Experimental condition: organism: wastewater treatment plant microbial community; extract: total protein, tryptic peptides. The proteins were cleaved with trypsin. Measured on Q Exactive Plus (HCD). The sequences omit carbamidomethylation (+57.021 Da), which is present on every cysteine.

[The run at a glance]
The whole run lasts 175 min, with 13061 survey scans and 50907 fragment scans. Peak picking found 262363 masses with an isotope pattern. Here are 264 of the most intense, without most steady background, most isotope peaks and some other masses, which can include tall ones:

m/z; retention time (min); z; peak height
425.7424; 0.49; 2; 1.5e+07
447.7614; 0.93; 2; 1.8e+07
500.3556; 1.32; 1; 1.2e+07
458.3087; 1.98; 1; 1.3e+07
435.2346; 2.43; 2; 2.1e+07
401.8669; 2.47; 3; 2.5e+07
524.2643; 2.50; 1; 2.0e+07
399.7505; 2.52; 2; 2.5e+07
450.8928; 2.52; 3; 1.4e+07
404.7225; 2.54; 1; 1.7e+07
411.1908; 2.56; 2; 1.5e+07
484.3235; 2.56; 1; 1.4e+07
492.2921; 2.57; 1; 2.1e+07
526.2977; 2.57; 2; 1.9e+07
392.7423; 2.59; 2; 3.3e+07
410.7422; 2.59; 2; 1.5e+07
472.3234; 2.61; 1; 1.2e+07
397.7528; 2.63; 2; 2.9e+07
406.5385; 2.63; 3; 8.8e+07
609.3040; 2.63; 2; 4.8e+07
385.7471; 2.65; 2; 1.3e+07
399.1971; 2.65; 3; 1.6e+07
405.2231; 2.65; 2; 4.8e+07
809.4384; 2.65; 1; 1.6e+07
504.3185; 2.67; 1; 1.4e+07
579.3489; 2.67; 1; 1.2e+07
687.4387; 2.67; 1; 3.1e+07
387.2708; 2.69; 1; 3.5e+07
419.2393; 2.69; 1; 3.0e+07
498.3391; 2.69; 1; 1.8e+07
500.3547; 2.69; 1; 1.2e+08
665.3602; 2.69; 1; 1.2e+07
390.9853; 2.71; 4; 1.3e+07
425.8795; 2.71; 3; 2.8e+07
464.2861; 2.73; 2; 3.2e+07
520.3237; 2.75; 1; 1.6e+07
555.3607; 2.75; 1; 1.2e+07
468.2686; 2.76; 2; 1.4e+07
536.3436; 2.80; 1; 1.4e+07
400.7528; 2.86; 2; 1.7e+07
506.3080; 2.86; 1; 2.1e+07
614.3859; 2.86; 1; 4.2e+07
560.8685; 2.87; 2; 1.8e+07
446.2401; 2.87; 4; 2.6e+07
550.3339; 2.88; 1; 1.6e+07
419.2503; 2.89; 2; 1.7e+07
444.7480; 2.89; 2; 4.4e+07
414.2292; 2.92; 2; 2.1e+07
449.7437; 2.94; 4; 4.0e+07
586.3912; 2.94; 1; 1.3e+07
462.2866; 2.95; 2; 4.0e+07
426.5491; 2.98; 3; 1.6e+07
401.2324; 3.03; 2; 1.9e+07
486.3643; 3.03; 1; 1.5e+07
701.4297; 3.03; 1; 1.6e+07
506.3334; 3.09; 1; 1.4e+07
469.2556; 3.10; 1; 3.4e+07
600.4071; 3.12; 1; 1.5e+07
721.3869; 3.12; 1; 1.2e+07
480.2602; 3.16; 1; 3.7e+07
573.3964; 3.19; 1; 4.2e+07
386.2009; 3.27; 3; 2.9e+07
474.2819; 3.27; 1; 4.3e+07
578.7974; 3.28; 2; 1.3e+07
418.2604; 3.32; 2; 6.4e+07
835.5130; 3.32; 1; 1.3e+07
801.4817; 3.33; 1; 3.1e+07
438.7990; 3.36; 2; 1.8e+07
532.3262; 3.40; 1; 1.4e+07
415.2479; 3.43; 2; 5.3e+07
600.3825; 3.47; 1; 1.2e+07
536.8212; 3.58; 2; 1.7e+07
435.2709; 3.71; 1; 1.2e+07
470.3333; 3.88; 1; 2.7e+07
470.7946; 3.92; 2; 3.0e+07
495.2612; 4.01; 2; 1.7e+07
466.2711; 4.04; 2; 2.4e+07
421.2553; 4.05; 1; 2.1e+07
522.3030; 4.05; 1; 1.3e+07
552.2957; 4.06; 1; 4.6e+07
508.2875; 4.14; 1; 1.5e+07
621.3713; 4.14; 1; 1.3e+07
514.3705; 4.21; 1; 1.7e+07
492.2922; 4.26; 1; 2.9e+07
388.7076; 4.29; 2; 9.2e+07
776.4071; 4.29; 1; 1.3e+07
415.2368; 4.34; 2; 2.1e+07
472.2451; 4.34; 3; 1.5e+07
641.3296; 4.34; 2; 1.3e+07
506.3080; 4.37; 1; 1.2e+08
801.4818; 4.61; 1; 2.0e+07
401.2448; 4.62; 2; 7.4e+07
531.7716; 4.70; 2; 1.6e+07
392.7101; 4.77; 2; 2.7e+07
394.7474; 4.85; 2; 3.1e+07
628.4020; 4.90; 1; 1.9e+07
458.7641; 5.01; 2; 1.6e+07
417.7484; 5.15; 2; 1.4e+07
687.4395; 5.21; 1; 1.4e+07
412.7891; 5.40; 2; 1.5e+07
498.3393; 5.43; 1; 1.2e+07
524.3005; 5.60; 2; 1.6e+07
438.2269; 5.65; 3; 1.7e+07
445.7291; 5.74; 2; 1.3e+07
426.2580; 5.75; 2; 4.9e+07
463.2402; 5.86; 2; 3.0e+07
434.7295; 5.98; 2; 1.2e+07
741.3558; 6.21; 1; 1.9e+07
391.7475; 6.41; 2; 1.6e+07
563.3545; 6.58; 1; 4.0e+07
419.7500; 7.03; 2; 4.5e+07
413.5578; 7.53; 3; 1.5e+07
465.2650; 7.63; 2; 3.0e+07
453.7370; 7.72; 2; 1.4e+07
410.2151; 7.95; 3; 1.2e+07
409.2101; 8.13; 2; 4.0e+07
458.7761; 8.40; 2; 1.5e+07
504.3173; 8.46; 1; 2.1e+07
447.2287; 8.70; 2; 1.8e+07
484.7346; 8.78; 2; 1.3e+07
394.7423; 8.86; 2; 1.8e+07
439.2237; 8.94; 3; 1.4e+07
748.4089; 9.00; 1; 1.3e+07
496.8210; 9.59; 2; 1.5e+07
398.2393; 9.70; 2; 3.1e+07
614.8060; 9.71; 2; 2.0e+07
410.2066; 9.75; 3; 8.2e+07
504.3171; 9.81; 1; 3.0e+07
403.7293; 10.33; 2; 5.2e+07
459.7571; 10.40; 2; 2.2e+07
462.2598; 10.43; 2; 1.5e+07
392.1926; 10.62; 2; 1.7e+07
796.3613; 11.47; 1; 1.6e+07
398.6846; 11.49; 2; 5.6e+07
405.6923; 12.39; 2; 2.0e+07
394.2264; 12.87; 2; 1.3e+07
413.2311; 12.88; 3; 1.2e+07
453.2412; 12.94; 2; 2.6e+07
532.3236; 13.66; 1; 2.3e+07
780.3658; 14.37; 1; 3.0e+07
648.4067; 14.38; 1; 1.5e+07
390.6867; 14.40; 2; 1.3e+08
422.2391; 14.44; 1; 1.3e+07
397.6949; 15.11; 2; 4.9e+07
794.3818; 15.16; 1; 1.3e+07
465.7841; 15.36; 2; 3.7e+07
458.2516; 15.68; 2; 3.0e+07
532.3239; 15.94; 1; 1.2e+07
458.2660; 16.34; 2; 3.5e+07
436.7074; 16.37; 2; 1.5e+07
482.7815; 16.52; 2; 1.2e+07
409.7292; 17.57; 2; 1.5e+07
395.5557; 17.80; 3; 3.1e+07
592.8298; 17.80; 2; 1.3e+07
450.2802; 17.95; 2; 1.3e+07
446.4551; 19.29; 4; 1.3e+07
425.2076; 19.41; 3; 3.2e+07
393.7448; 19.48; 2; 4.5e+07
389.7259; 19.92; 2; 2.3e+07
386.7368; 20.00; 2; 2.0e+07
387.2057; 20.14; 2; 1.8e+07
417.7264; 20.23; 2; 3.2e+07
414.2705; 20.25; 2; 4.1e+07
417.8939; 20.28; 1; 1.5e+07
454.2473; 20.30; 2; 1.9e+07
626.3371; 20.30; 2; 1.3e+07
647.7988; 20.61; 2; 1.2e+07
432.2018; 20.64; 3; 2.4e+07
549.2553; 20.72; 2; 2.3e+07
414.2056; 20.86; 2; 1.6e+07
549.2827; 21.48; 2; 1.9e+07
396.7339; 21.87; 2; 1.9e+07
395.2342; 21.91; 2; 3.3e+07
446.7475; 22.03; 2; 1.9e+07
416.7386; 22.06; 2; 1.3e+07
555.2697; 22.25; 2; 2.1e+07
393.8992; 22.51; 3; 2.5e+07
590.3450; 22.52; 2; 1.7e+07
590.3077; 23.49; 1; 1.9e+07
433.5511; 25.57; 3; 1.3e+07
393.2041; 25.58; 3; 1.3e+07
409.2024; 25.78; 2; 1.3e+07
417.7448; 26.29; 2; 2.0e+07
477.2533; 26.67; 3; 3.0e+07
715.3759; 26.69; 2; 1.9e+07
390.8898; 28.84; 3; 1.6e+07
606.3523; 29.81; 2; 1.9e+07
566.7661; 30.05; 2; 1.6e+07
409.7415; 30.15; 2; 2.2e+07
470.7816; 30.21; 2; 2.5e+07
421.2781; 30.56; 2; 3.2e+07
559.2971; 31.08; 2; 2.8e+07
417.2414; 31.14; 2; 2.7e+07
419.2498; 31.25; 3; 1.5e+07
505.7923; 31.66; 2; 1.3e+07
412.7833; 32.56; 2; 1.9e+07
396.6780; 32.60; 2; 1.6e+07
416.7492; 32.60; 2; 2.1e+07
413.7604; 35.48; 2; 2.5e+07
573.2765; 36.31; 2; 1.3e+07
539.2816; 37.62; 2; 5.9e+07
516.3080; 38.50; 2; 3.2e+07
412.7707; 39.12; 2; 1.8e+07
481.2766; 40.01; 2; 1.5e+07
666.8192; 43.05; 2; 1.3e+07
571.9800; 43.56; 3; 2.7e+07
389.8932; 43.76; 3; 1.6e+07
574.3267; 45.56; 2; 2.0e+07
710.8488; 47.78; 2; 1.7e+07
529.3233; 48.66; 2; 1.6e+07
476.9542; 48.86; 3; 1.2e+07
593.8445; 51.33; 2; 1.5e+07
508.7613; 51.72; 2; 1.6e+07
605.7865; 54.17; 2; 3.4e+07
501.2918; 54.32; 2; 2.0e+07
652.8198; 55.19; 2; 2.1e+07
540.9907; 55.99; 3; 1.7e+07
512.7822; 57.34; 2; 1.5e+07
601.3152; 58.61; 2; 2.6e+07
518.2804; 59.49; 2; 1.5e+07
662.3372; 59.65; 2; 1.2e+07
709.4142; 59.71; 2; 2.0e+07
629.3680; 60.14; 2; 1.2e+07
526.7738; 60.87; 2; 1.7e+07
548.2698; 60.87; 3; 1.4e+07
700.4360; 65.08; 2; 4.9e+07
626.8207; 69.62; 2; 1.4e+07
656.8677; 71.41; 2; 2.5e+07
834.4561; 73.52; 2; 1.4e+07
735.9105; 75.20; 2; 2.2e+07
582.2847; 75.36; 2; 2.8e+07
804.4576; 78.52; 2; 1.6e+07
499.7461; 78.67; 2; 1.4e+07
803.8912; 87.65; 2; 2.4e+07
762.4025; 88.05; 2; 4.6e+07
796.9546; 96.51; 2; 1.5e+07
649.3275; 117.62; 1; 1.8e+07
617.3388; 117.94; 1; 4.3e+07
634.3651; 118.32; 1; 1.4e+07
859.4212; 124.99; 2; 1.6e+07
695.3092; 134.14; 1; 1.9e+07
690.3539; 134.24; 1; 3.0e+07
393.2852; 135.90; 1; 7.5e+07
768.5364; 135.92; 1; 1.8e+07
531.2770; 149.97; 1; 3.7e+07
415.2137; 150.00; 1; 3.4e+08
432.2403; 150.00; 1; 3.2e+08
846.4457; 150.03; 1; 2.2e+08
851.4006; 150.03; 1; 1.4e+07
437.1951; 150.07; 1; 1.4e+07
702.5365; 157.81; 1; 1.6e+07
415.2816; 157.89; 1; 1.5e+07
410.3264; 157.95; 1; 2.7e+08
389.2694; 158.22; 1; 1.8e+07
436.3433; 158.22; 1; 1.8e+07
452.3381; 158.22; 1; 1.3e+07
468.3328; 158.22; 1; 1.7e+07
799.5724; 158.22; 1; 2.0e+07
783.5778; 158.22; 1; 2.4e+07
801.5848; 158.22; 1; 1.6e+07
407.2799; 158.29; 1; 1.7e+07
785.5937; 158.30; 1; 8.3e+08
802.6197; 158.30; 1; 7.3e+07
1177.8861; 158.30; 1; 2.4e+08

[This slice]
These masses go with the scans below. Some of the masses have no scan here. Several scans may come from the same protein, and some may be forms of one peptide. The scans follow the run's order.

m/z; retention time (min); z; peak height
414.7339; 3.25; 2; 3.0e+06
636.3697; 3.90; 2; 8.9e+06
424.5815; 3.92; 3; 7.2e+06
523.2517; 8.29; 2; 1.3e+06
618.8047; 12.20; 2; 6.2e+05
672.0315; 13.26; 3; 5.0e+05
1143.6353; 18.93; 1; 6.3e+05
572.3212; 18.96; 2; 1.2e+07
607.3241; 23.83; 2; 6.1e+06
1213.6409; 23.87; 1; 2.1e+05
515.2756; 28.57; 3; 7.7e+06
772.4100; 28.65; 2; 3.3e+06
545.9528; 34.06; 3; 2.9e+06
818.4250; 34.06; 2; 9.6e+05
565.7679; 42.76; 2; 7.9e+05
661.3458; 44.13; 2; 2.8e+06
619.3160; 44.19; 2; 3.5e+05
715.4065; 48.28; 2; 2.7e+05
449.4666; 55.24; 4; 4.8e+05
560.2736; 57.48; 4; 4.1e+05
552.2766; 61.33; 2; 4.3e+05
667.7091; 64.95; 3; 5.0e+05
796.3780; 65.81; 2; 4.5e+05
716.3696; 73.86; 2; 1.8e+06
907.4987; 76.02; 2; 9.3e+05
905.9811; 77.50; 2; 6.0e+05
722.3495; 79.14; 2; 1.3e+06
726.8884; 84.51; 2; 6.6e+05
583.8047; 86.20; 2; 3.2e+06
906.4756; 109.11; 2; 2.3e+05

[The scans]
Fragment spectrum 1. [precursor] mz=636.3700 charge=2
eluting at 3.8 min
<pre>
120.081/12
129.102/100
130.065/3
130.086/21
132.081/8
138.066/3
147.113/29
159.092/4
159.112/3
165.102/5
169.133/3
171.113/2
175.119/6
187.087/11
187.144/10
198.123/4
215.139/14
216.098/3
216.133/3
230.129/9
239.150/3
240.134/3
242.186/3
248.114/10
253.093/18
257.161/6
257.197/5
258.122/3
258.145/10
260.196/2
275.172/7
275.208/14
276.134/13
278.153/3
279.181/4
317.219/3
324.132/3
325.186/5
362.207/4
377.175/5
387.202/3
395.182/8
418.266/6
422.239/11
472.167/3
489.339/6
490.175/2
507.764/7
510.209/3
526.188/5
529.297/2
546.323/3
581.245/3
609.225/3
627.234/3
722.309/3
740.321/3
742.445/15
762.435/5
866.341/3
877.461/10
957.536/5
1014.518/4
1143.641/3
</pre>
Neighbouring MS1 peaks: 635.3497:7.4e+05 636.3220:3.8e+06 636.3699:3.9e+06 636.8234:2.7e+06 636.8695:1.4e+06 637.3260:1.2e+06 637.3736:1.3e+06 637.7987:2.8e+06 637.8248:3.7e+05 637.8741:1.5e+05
Shortlist:
1) KSVSQPVQTGLK (99%)
Source protein: ATP synthase subunit alpha (atpA, A0A5S4ENN9, Candidatus Accumulibacter)
Annotated peaks:
129.102	y(1)-H2O
130.086	y(1)-NH3
147.113	y(1)
198.123	b(2)-H2O
216.133	b(2)
242.186	y(2)-H2O
260.196	y(2)
317.219	y(3)
418.266	y(4)
529.297	y(5)-NH3
546.323	y(5)
742.445	y(7)
957.536	y(9)
1143.641	y(11)

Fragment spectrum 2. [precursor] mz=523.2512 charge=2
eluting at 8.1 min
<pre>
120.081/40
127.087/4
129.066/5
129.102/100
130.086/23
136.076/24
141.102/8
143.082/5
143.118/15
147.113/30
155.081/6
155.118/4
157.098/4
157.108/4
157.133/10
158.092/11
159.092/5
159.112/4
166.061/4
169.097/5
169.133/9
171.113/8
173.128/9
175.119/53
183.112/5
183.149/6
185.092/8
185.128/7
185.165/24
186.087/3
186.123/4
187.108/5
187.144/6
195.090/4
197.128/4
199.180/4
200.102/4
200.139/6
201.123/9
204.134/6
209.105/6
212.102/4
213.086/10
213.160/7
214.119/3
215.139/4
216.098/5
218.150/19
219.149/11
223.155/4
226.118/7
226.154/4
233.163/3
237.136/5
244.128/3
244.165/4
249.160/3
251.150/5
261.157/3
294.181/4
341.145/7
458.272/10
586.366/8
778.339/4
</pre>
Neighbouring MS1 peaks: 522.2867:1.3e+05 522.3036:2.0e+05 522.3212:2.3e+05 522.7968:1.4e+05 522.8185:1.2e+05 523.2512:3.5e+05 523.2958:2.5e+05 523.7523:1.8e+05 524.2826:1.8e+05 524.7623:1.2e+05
Shortlist:
1) VAPDQMADAK (90%)
Source protein: Cytochrome c domain-containing protein (NSPZN2_30019, A0ABM8RDW4, Nitrospira defluvii)
Annotated peaks:
129.102	y(1)-H2O
130.086	y(1)-NH3
143.118	a(2)
147.113	y(1)
171.113	b(2)
200.139	y(2)-H2O
201.123	y(2)-NH3
218.150	y(2)
778.339	y(7)

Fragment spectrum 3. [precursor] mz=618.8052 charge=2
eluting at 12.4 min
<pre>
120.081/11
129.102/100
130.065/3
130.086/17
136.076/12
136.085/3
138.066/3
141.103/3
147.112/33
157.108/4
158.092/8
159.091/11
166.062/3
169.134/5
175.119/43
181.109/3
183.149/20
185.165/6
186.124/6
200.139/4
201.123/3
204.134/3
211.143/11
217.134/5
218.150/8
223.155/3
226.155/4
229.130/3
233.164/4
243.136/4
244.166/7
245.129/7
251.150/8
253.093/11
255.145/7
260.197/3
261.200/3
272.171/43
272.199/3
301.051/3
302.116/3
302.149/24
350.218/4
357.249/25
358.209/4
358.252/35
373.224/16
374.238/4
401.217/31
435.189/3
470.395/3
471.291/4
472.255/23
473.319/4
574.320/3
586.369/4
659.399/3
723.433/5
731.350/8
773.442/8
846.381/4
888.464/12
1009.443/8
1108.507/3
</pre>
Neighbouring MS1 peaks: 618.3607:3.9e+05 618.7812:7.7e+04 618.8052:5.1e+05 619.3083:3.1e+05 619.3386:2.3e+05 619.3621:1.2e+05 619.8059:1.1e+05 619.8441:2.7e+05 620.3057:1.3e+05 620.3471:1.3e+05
Shortlist:
1) KVYDQMAEPR (99%)
Source protein: NADH-quinone oxidoreductase subunit B (nuoB, A0A5S4EK23, Candidatus Accumulibacter)
Annotated peaks:
136.076	immonium Y
157.108	y(1)-H2O
158.092	y(1)-NH3
175.119	y(1)
211.143	b(2)-NH3
255.145	y(2)-NH3
272.171	y(2)
302.149	y(5)++
373.224	b(3)-H2O
401.217	y(3)
472.255	y(4)
731.350	y(6)
846.381	y(7)
1009.443	y(8)
1108.507	y(9)

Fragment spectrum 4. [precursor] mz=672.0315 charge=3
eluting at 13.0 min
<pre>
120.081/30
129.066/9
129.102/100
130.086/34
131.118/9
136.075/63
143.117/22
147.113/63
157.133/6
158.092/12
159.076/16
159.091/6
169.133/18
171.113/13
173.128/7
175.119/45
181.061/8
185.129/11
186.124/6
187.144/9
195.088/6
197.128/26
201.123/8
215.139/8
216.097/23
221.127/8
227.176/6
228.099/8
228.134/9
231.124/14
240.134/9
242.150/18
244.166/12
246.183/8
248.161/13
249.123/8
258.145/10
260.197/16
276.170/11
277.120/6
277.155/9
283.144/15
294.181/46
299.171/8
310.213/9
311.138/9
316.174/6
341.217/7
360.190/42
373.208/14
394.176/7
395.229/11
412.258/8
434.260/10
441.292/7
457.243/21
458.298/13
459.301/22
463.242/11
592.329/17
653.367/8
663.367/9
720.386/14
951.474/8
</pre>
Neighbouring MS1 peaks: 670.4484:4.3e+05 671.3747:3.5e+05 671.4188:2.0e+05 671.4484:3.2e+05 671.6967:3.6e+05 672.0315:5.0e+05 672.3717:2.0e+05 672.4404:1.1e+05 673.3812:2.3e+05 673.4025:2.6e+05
Shortlist:
1) SQKHPVIAVTGSSGAGTSTVK at M+2 (90%)
Source protein: Phosphoribulokinase (SAMN05421863_10447, A0A1I4SW40, Nitrosomonas communis)
Annotated peaks:
129.102	y(1)-H2O
130.086	y(1)-NH3
147.113	y(1)
216.097	b(2)
246.183	y(2)
434.260	y(4)
463.242	b(4)-H2O
592.329	y(6)
663.367	y(7)
720.386	y(8)
951.474	y(11)

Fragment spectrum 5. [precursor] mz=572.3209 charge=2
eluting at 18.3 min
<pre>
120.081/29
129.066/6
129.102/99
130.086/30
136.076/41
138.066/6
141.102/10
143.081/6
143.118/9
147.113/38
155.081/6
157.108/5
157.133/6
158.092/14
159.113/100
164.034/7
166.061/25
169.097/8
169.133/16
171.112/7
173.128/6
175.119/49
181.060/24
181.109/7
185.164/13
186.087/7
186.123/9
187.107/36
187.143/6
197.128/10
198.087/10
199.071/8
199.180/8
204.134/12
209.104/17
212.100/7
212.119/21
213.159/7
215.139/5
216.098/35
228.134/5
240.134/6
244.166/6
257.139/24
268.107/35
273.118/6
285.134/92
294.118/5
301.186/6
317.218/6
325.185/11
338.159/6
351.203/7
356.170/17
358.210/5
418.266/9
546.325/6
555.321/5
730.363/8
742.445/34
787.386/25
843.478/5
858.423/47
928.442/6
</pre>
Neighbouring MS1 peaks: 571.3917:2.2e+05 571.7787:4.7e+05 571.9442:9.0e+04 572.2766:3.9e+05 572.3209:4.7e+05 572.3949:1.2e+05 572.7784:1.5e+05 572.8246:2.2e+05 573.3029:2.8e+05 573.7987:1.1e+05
Relative to scan 1, the neutral mass is about 128.10 Da lighter. Recurring here: scan 1's y(1), y(3), y(4), y(5) and y(7).
Shortlist:
1) SVSQPVQTGLK (99%)
Source protein: ATP synthase subunit alpha (atpA, A0A5S4ENN9, Candidatus Accumulibacter)
Annotated peaks:
129.102	y(1)-H2O
130.086	y(1)-NH3
147.113	y(1)
159.113	a(2)
169.097	b(2)-H2O
187.107	b(2)
317.218	y(3)
325.185	internal-QPV
418.266	y(4)
546.325	y(5)
742.445	y(7)

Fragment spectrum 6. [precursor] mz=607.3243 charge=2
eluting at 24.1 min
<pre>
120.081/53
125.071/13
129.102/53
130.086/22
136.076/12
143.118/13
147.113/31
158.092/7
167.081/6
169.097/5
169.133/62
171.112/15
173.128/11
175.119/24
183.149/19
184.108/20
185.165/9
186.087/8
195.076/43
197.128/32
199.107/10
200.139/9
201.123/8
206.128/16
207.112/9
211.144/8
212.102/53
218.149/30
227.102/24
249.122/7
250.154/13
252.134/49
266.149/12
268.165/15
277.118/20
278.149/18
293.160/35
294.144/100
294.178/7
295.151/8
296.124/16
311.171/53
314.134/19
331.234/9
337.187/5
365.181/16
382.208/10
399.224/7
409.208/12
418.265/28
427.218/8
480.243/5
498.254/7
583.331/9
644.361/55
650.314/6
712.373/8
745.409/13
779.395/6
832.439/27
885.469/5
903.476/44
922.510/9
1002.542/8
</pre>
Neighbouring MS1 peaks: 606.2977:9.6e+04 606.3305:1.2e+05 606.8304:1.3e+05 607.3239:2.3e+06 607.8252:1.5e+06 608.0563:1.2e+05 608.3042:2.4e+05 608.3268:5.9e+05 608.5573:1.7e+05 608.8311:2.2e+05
Shortlist:
1) NPVASTPESIAK (99%)
Source protein: Cytochrome c domain-containing protein (NSPZN2_30019, A0ABM8RDW4, Nitrospira defluvii)
Annotated peaks:
129.102	y(1)-H2O
130.086	y(1)-NH3
143.118	internal-VA-CO
147.113	y(1)
169.133	internal-PV-CO
171.112	internal-VA
184.108	a(2)
195.076	b(2)-NH3
197.128	internal-PV
199.107	internal-TP
200.139	y(2)-H2O
201.123	y(2)-NH3
212.102	b(2)
218.149	y(2)
227.102	internal-PE
268.165	internal-PVA
293.160	b(3)-H2O
294.144	b(3)-NH3
296.124	internal-PES-H2O
311.171	b(3)
314.134	internal-PES
331.234	y(3)
365.181	b(4)-NH3
382.208	b(4)
418.265	y(4)
427.218	internal-PESI
498.254	internal-PESIA
644.361	y(6)
650.314	b(7)-NH3
745.409	y(7)
832.439	y(8)
885.469	y(9)-H2O
903.476	y(9)
1002.542	y(10)

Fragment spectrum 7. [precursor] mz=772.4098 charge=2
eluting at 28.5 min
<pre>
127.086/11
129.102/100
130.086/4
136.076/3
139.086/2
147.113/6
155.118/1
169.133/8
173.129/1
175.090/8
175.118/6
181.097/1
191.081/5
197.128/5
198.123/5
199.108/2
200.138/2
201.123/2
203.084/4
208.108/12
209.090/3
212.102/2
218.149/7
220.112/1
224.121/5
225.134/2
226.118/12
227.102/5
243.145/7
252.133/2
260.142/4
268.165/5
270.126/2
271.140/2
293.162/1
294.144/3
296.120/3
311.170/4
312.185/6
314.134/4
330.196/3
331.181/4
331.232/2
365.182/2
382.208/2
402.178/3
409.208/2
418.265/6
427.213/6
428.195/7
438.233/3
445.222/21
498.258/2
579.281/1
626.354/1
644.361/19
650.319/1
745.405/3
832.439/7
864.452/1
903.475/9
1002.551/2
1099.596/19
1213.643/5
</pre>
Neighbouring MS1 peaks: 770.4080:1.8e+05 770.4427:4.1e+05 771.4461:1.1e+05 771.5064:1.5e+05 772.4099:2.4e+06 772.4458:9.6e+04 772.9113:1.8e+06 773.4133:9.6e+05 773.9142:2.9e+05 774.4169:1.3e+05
Compared with scan 6, the neutral mass is about 330.17 Da heavier. The peaks in common include that scan's y(2), y(3), y(4), y(6), y(7), y(8), y(9) and y(10).
Shortlist:
1) AMKNPVASTPESIAK (99%)
Source protein: Cytochrome c domain-containing protein (NSPZN2_30019, A0ABM8RDW4, Nitrospira defluvii)
Annotated peaks:
129.102	y(1)-H2O
130.086	y(1)-NH3
147.113	y(1)
175.090	a(2)
200.138	y(2)-H2O
201.123	y(2)-NH3
203.084	b(2)
218.149	y(2)
268.165	internal-PVA
311.170	internal-NPV
314.134	internal-PES
331.181	b(3)
331.232	y(3)
382.208	internal-NPVA
418.265	y(4)
427.213	b(4)-H2O
428.195	b(4)-NH3
445.222	b(4)
498.258	internal-PESIA
626.354	y(6)-H2O
644.361	y(6)
745.405	y(7)
832.439	y(8)
903.475	y(9)
1002.551	y(10)
1099.596	y(11)
1213.643	y(12)

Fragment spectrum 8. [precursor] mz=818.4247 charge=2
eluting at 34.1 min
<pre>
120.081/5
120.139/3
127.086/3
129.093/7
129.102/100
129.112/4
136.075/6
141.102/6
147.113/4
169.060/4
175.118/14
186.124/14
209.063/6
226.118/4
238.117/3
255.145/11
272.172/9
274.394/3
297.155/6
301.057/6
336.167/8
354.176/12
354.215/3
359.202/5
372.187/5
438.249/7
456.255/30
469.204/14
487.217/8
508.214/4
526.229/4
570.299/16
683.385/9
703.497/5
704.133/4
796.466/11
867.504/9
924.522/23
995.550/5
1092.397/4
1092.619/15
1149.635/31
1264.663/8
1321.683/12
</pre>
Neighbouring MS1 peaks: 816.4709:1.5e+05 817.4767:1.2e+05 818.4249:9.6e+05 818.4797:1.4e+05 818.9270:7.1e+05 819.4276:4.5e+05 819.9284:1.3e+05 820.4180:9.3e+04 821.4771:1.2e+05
Shortlist:
1) EGKGDGPAGAILNPSPR (99%)
Source protein: Cytochrome c domain-containing protein (NSPZN2_30019, A0ABM8RDW4, Nitrospira defluvii)
Annotated peaks:
129.112	immonium R
169.060	b(2)-H2O
175.118	y(1)
186.124	internal-GK
226.118	internal-GPA
255.145	y(2)-NH3
272.172	y(2)
297.155	b(3)-H2O
354.176	b(4)-H2O
359.202	y(3)
372.187	b(4)
438.249	y(4)-H2O
456.255	y(4)
469.204	b(5)-H2O
487.217	b(5)
526.229	b(6)-H2O
570.299	y(5)
683.385	y(6)
796.466	y(7)
867.504	y(8)
924.522	y(9)
995.550	y(10)
1092.619	y(11)
1149.635	y(12)
1264.663	y(13)
1321.683	y(14)

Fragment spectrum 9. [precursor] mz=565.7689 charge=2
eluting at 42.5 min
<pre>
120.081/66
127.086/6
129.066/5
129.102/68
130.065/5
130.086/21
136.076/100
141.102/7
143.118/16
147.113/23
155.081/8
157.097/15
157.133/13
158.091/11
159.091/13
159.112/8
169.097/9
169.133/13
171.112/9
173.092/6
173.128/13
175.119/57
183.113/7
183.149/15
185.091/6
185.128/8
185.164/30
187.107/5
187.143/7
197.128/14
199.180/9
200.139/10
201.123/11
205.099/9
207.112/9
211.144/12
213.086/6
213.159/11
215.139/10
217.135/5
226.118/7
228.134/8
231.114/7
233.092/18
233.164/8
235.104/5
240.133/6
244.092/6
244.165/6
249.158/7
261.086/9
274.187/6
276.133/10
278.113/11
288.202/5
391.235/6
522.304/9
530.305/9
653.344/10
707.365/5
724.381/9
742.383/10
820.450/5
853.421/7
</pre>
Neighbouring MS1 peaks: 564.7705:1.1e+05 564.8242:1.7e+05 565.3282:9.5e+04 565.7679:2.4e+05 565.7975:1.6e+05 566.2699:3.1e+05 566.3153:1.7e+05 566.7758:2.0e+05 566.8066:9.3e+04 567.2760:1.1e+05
Shortlist:
1) YNEAMTFVR (99%)
Source protein: Small ribosomal subunit protein uS2 (rpsB, A0A6A7RQG0, Candidatus Accumulibacter)
Annotated peaks:
120.081	immonium F
136.076	immonium Y
158.091	y(1)-NH3
175.119	y(1)
261.086	b(2)-NH3
274.187	y(2)
278.113	b(2)
522.304	y(4)
653.344	y(5)
724.381	y(6)
853.421	y(7)

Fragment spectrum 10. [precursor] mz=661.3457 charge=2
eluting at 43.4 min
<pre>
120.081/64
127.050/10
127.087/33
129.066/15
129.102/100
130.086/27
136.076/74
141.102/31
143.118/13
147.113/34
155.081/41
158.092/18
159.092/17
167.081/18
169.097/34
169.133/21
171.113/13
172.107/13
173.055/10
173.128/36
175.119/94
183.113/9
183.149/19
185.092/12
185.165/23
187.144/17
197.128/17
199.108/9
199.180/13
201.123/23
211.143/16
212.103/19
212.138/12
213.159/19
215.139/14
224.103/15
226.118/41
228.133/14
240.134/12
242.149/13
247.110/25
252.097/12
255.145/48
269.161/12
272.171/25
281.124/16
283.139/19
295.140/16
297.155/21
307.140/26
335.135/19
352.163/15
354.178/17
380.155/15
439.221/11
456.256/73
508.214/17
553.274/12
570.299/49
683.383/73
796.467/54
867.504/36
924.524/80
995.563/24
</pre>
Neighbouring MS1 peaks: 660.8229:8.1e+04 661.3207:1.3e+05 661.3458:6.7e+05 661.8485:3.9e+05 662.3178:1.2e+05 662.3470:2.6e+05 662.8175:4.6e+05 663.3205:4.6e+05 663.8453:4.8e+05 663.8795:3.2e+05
Compared with scan 8, this peptide measures about 314.16 Da lighter. Recurring here: scan 8's y(2), y(4), y(5), y(6), y(7), y(8), y(9) and y(10). Moved by the same mass: scan 8's b(5) to 173.055 (b(2) here).
Shortlist:
1) GDGPAGAILNPSPR (99%)
Source protein: Cytochrome c domain-containing protein (NSPZN2_30019, A0ABM8RDW4, Nitrospira defluvii)
Annotated peaks:
158.092	y(1)-NH3
173.055	b(2)
175.119	y(1)
226.118	internal-GPA
242.149	internal-GAI
255.145	y(2)-NH3
272.171	y(2)
283.139	internal-GPAG
297.155	internal-PAGA
380.155	b(5)-H2O
456.256	y(4)
508.214	b(7)-H2O
553.274	y(5)-NH3
570.299	y(5)
683.383	y(6)
796.467	y(7)
867.504	y(8)
924.524	y(9)
995.563	y(10)

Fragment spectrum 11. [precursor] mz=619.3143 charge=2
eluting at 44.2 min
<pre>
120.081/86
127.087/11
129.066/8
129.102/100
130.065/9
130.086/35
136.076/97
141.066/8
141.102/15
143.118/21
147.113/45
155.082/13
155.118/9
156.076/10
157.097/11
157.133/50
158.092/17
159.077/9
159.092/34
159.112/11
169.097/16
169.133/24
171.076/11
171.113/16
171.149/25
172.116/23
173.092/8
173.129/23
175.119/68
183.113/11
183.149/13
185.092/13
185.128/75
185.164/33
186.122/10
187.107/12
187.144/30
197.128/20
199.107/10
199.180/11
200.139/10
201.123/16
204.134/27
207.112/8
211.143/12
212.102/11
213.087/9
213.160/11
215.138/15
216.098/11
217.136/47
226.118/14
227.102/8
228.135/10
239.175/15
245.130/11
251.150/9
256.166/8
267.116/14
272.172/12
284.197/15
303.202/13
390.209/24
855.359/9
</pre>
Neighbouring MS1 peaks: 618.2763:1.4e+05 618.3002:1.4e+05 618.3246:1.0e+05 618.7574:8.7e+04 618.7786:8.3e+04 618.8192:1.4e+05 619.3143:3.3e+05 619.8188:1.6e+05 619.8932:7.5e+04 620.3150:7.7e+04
Shortlist:
1) IAVVCGYGDVGK (99%)
Source protein: Adenosylhomocysteinase (ahcY, A0A285BUK3, Nitrosomonas ureae)
Annotated peaks:
129.102	y(1)-H2O
130.086	y(1)-NH3
136.076	immonium Y
147.113	y(1)
157.133	a(2)
185.128	b(2)
186.122	y(2)-H2O
187.107	y(2)-NH3
204.134	y(2)
284.197	b(3)
303.202	y(3)
855.359	y(8)

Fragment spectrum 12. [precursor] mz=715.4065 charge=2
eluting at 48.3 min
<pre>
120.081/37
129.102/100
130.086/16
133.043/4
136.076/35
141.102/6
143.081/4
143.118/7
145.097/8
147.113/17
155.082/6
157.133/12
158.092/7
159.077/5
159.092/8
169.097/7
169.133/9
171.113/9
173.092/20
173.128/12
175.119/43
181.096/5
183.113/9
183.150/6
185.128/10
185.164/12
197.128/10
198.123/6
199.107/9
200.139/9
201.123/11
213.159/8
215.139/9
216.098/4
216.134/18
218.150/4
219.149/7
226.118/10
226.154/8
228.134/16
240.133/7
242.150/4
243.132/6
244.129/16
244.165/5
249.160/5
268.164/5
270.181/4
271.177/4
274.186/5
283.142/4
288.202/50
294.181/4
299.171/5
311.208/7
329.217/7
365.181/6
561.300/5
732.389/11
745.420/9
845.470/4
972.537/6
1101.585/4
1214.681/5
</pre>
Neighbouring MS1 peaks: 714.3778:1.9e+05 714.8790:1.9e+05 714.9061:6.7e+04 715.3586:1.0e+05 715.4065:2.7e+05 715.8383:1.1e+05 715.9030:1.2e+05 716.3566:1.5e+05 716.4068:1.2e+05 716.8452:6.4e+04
Shortlist:
1) SKIENLAISADLR (85%)
2) none of these (15%)
Source protein: ATP synthase subunit alpha (atpA, A0A5S4ENN9, Candidatus Accumulibacter)
Annotated peaks:
158.092	y(1)-NH3
175.119	y(1)
198.123	b(2)-H2O
199.107	b(2)-NH3
216.134	b(2)
271.177	y(2)-NH3
288.202	y(2)
299.171	internal-NLA
311.208	b(3)-H2O
329.217	b(3)
561.300	y(5)
745.420	y(7)
972.537	y(9)
1101.585	y(10)
1214.681	y(11)

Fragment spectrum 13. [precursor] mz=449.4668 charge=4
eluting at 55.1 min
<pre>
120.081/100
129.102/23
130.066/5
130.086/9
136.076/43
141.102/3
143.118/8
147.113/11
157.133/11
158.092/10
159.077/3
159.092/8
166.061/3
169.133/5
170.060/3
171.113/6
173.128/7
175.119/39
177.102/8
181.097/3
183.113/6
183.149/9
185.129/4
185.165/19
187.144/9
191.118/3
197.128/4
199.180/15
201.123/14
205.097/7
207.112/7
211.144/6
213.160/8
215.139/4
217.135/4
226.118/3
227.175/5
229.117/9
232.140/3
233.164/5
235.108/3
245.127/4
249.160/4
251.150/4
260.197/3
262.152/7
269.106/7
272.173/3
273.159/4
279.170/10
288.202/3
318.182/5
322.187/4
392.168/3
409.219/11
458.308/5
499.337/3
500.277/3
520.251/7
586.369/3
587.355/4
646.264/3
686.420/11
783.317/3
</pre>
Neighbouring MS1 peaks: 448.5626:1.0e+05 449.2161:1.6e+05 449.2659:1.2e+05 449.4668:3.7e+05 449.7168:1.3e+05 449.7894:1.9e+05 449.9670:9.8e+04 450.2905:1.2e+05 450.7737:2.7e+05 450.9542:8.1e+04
Shortlist:
1) MHDYVHYITPQFSR at M+1 (65%)
2) none of these (35%)
Source protein: Phosphoribulokinase (SAMN05421863_10447, A0A1I4SW40, Nitrosomonas communis), if the peptide is right
Annotated peaks:
120.081	immonium F
136.076	immonium Y
158.092	y(1)-NH3
175.119	y(1)
187.144	internal-IT-CO
197.128	internal-IT-H2O
207.112	internal-FS-CO
215.139	internal-IT
226.118	internal-PQ
235.108	internal-FS
245.127	y(2)-NH3
262.152	y(2)
269.106	b(2)
392.168	b(6)++
409.219	y(3)
520.251	y(4)-NH3
646.264	b(5)
783.317	b(6)

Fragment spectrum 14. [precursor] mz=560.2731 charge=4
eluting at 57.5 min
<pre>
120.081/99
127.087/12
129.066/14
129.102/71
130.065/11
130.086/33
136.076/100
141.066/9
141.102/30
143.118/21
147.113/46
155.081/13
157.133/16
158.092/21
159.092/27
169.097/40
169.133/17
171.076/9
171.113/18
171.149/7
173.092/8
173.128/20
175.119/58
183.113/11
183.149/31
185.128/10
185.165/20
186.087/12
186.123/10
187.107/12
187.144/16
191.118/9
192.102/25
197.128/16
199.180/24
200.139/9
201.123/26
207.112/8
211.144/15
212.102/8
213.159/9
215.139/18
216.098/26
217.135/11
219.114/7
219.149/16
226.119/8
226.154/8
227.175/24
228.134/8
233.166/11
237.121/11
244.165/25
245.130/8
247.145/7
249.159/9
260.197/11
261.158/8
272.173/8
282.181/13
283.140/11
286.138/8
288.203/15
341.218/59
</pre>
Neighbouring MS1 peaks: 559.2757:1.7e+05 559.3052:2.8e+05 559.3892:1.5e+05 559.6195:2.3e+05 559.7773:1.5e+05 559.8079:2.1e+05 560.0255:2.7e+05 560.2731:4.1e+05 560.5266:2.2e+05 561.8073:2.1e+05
Shortlist:
1) NATSHGMHGLSSTPGQWDLLK at M+1 (30%)
2) none of these (70%)
Source protein: Putative Steroid C27-monooxygenase (BN381_60085, R4Z6B3, Candidatus Neomicrothrix), if the peptide is right
Annotated peaks:
129.102	y(1)-H2O
130.086	y(1)-NH3
147.113	y(1)
158.092	a(2)
159.092	immonium W
186.087	b(2)
187.144	y(3)++
260.197	y(2)

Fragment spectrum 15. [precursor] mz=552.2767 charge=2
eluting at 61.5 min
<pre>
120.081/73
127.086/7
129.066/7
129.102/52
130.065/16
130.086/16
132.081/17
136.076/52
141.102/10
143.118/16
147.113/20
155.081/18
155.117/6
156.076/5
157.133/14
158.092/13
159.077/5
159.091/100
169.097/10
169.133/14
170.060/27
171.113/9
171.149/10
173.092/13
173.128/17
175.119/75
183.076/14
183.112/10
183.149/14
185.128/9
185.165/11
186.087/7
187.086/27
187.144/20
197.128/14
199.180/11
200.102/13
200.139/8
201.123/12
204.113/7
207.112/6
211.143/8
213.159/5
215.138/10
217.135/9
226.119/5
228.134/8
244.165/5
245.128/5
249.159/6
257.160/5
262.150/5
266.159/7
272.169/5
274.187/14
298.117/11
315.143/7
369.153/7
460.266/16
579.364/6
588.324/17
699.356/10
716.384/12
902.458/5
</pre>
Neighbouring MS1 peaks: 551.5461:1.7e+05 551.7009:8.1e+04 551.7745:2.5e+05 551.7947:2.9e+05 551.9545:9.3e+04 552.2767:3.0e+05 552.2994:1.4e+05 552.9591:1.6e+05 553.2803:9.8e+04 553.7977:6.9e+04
Shortlist:
1) EAWQQWVR at M+1 (99%)
Source protein: Probable Fe(2+)-trafficking protein (ACCUM_2349, A0A5S4ER95, Candidatus Accumulibacter)
Annotated peaks:
158.092	y(1)-NH3
159.091	immonium W
173.092	a(2)
175.119	y(1)
183.076	b(2)-H2O
257.160	y(2)-NH3
274.187	y(2)
369.153	b(3)-H2O
460.266	y(3)
588.324	y(4)
699.356	y(5)-NH3
716.384	y(5)
902.458	y(6)

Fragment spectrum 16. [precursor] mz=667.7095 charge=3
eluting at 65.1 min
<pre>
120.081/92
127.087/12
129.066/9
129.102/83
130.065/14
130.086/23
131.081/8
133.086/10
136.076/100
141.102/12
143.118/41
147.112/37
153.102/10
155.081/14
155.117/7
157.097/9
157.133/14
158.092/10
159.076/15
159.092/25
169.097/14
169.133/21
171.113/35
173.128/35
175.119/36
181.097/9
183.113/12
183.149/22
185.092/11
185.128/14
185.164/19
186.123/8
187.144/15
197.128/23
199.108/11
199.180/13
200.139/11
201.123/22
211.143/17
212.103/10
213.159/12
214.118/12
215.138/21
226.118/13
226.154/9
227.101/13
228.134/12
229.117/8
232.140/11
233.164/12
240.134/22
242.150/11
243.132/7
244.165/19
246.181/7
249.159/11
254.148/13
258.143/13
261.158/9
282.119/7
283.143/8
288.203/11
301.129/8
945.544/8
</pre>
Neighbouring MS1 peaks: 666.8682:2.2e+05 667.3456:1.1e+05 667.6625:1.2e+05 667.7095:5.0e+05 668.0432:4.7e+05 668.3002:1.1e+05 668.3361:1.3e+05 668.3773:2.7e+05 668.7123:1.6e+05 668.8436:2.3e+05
Shortlist:
1) VASIVASHYKPEFIVNVK (65%)
2) none of these (35%)
Source protein: Nitrite reductase (ACCUM_3125, A0A5S4EHK4, Candidatus Accumulibacter), if the peptide is right
Annotated peaks:
120.081	immonium F
129.102	y(1)-H2O
130.086	y(1)-NH3
136.076	immonium Y
143.118	a(2)
147.112	y(1)
153.102	b(2)-H2O
171.113	b(2)
240.134	b(3)-H2O
246.181	y(2)
258.143	b(3)
945.544	y(8)

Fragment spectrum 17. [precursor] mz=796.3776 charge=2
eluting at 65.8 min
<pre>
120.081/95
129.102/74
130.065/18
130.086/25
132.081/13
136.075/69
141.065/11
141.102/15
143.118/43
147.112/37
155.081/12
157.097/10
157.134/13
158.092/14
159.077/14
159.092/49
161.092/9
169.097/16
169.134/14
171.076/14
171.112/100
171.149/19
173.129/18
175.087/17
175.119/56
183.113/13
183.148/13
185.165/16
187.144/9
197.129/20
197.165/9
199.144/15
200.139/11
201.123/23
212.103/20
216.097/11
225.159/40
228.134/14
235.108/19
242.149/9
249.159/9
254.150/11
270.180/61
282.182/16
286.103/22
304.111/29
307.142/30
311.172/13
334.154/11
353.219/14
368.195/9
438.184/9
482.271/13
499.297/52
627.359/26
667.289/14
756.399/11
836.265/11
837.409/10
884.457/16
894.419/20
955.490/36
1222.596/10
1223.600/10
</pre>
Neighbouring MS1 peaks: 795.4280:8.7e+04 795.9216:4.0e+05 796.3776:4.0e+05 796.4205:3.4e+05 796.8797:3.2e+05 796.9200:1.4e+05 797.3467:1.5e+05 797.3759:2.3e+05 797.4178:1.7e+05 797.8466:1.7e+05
Shortlist:
1) TSDFWAQEQPNLR (99%)
Source protein: Urea carboxylase-related ABC transporter, periplasmic substrate-binding protein (ACCUM_2875, A0A5S4EQE2, Candidatus Accumulibacter)
Annotated peaks:
120.081	immonium F
158.092	y(1)-NH3
159.092	immonium W
161.092	a(2)
171.076	b(2)-H2O
175.119	y(1)
286.103	b(3)-H2O
304.111	b(3)
482.271	y(4)-NH3
499.297	y(4)
627.359	y(5)
756.399	y(6)
884.457	y(7)
955.490	y(8)

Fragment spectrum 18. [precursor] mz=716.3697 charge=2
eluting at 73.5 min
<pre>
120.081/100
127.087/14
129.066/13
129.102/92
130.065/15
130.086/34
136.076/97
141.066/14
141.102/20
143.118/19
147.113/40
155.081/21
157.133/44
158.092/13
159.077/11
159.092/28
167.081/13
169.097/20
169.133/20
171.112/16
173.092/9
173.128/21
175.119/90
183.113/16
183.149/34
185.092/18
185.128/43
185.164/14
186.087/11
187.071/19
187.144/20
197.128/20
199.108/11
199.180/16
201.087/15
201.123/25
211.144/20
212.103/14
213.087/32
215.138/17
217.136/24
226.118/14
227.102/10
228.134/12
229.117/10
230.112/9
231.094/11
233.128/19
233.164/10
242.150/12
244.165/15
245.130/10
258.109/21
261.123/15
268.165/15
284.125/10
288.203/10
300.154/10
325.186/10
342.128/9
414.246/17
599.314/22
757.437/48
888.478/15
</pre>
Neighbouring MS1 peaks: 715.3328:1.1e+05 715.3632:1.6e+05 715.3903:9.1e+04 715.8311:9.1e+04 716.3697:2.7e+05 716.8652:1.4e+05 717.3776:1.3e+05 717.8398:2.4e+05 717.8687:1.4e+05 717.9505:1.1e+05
Shortlist:
1) IAETEMPGLMAIR (45%)
2) IAETEMPGLMALR (45%)
The sequence fits with Ile and with Leu.
Source protein: Adenosylhomocysteinase (ahcY, A0A285BUK3, Nitrosomonas ureae)
Annotated peaks (top candidate):
157.133	a(2)
158.092	y(1)-NH3
175.119	y(1)
185.128	b(2)
288.203	y(2)
757.437	y(7)
888.478	y(8)

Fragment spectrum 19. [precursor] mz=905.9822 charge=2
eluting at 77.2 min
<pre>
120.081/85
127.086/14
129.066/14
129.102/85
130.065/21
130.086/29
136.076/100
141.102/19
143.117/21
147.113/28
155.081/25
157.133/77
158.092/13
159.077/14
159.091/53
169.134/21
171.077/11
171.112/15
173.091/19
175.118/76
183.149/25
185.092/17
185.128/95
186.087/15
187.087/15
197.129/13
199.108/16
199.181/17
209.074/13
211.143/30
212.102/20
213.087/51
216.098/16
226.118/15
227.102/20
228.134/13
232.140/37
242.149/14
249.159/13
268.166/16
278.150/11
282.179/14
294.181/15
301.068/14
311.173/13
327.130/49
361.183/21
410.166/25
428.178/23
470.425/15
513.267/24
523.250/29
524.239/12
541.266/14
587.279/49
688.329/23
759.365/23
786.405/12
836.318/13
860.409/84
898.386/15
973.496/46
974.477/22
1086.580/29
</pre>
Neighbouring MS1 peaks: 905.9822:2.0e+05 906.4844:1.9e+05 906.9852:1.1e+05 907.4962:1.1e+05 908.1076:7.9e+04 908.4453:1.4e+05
Shortlist:
1) ALIPDNTLITATPEEGR (99%)
Source protein: Hexameric tyrosine-coordinated heme protein (HTHP) (BN381_250007, R4YY77, Candidatus Neomicrothrix)
Annotated peaks:
157.133	a(2)
158.092	y(1)-NH3
175.118	y(1)
185.128	b(2)
232.140	y(2)
327.130	internal-PDN
361.183	y(3)
428.178	internal-PDNT
541.266	internal-PDNTL
587.279	y(5)
688.329	y(6)
759.365	y(7)
860.409	y(8)
973.496	y(9)
1086.580	y(10)

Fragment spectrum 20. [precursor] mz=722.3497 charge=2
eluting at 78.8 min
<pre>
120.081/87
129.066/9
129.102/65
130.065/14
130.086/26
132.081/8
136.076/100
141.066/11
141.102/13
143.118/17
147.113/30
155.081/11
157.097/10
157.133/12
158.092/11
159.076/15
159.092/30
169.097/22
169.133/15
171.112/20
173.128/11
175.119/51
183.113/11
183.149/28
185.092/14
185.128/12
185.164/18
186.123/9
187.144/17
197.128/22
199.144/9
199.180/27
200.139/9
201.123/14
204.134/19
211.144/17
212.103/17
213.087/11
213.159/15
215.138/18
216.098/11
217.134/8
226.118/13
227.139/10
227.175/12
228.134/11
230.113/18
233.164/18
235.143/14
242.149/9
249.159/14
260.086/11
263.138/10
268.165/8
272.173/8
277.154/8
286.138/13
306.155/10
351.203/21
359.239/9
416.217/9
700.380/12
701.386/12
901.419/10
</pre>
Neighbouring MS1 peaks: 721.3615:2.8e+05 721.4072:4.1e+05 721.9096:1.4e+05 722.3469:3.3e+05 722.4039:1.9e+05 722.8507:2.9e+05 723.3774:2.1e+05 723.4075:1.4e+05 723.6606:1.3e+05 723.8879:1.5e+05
Shortlist:
1) ASDGLVMNTGFFGK (90%)
Source protein: Urease subunit alpha (ureC, A0A285BW55, Nitrosomonas ureae)
Annotated peaks:
120.081	immonium F
129.102	y(1)-H2O
130.086	y(1)-NH3
141.066	b(2)-H2O
147.113	y(1)
159.076	b(2)
186.123	y(2)-H2O
204.134	y(2)
351.203	y(3)
901.419	y(8)

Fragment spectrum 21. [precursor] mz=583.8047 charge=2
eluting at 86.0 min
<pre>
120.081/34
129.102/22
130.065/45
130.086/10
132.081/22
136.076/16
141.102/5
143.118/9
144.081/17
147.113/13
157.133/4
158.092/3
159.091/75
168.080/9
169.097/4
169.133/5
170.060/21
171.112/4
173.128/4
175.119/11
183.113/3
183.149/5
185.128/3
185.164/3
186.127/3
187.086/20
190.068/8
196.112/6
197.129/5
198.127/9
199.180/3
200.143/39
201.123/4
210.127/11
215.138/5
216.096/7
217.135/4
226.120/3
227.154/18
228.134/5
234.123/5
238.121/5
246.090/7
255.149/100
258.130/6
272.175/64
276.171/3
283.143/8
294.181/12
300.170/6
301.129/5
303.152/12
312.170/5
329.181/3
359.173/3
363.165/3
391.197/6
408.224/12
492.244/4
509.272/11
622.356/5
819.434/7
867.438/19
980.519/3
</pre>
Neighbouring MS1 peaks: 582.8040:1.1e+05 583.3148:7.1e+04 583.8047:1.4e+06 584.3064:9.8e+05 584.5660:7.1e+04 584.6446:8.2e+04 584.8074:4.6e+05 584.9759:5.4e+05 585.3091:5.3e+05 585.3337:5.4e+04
Shortlist:
1) WLGGMLTNFK (99%)
Source protein: Small ribosomal subunit protein uS2 (rpsB, A0A6A7RQG0, Candidatus Accumulibacter)
Annotated peaks:
120.081	immonium F
129.102	y(1)-H2O
130.086	y(1)-NH3
147.113	y(1)
159.091	immonium W
228.134	internal-LGG
246.090	internal-GGM
272.175	a(2)
276.171	y(2)-H2O
294.181	y(2)
300.170	b(2)
329.181	internal-LTN
359.173	internal-LGGM
363.165	internal-TNF
391.197	y(3)-NH3
408.224	y(3)
492.244	y(4)-NH3
509.272	y(4)
622.356	y(5)
867.438	y(8)
980.519	y(9)

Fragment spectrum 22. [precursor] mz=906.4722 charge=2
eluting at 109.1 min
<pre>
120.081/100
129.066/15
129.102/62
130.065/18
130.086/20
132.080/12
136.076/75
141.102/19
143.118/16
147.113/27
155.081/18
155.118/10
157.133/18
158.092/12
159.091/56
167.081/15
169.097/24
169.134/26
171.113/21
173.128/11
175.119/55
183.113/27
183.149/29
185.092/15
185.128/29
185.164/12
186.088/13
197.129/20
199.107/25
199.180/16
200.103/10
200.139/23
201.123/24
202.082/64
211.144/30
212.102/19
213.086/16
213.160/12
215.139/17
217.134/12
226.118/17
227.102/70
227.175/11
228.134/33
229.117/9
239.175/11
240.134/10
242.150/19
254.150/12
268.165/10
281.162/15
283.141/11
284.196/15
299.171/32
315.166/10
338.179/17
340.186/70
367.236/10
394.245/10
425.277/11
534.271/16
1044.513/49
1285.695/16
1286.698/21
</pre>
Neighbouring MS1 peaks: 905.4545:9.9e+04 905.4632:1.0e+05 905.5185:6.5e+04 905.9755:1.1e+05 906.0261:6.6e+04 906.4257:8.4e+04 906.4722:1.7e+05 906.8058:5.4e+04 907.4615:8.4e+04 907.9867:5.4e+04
Shortlist:
1) SNLPELIPNALDEMVR at M+1 (45%)
2) none of these (55%)
Source protein: Putative Steroid C27-monooxygenase (BN381_60085, R4Z6B3, Candidatus Neomicrothrix), if the peptide is right
Annotated peaks:
158.092	y(1)-NH3
175.119	y(1)
202.082	b(2)
315.166	b(3)
534.271	y(4)
1044.513	y(9)

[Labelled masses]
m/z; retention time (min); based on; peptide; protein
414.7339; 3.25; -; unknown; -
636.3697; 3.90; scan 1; KSVSQPVQTGLK; atpA
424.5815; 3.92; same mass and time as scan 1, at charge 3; KSVSQPVQTGLK; atpA
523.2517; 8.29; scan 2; VAPDQMADAK; Cytochrome c domain-containing protein (A0ABM8RDW4)
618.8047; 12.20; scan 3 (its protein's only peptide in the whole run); KVYDQMAEPR; nuoB (rests on one peptide)
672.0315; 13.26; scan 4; SQKHPVIAVTGSSGAGTSTVK at M+2; Phosphoribulokinase (A0A1I4SW40)
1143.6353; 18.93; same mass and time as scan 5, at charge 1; SVSQPVQTGLK; atpA
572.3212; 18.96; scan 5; SVSQPVQTGLK; atpA
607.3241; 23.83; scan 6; NPVASTPESIAK; Cytochrome c domain-containing protein (A0ABM8RDW4)
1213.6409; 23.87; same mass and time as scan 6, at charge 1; NPVASTPESIAK; Cytochrome c domain-containing protein (A0ABM8RDW4)
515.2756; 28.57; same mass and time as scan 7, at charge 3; AMKNPVASTPESIAK; Cytochrome c domain-containing protein (A0ABM8RDW4)
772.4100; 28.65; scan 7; AMKNPVASTPESIAK; Cytochrome c domain-containing protein (A0ABM8RDW4)
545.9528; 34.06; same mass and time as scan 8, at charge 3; EGKGDGPAGAILNPSPR; Cytochrome c domain-containing protein (A0ABM8RDW4)
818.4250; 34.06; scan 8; EGKGDGPAGAILNPSPR; Cytochrome c domain-containing protein (A0ABM8RDW4)
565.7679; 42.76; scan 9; YNEAMTFVR; rpsB
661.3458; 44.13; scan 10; GDGPAGAILNPSPR; Cytochrome c domain-containing protein (A0ABM8RDW4)
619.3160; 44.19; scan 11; IAVVCGYGDVGK; ahcY
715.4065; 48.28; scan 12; SKIENLAISADLR; atpA
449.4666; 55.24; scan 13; MHDYVHYITPQFSR at M+1 (uncertain); Phosphoribulokinase (A0A1I4SW40), if the peptide is right
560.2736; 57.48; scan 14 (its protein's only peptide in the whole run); NATSHGMHGLSSTPGQWDLLK at M+1 (only a guess); Putative Steroid C27-monooxygenase (R4Z6B3), if the peptide is right (rests on one peptide)
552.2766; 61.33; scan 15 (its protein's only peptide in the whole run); EAWQQWVR at M+1; Probable Fe(2+)-trafficking protein (A0A5S4ER95) (rests on one peptide)
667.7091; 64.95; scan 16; VASIVASHYKPEFIVNVK (uncertain); Nitrite reductase (A0A5S4EHK4), if the peptide is right
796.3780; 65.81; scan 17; TSDFWAQEQPNLR; Urea carboxylase-related ABC transporter, periplasmic substrate-binding protein (A0A5S4EQE2)
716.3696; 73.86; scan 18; IAETEMPGLMAIR (I or L uncertain); ahcY
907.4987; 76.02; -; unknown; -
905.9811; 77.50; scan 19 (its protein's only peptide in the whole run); ALIPDNTLITATPEEGR; Hexameric tyrosine-coordinated heme protein (HTHP) (R4YY77) (rests on one peptide)
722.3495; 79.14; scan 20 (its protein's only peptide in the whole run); ASDGLVMNTGFFGK; ureC (rests on one peptide)
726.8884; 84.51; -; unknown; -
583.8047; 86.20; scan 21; WLGGMLTNFK; rpsB
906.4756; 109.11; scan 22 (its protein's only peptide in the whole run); SNLPELIPNALDEMVR at M+1 (only a guess); Putative Steroid C27-monooxygenase (R4Z6B3), if the peptide is right (rests on one peptide)

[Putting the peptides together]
- Scans 1, 5 and 12: 3 peptides of ATP synthase subunit alpha (atpA, A0A5S4ENN9, Candidatus Accumulibacter). These scans cover residues 14-26 and 140-151 of its 512 residues.
- Scans 2, 6, 7, 8 and 10: 5 peptides of Cytochrome c domain-containing protein (NSPZN2_30019, A0ABM8RDW4, Nitrospira defluvii). These scans cover residues 34-58 and 76-92 of its 150 residues.
- Scans 9 and 21: 2 peptides of Small ribosomal subunit protein uS2 (rpsB, A0A6A7RQG0, Candidatus Accumulibacter). These scans cover residues 49-57 and 95-104 of its 247 residues.
- Scans 11 and 18: 2 peptides of Adenosylhomocysteinase (ahcY, A0A285BUK3, Nitrosomonas ureae). These scans cover residues 32-44 and 262-273 of its 477 residues.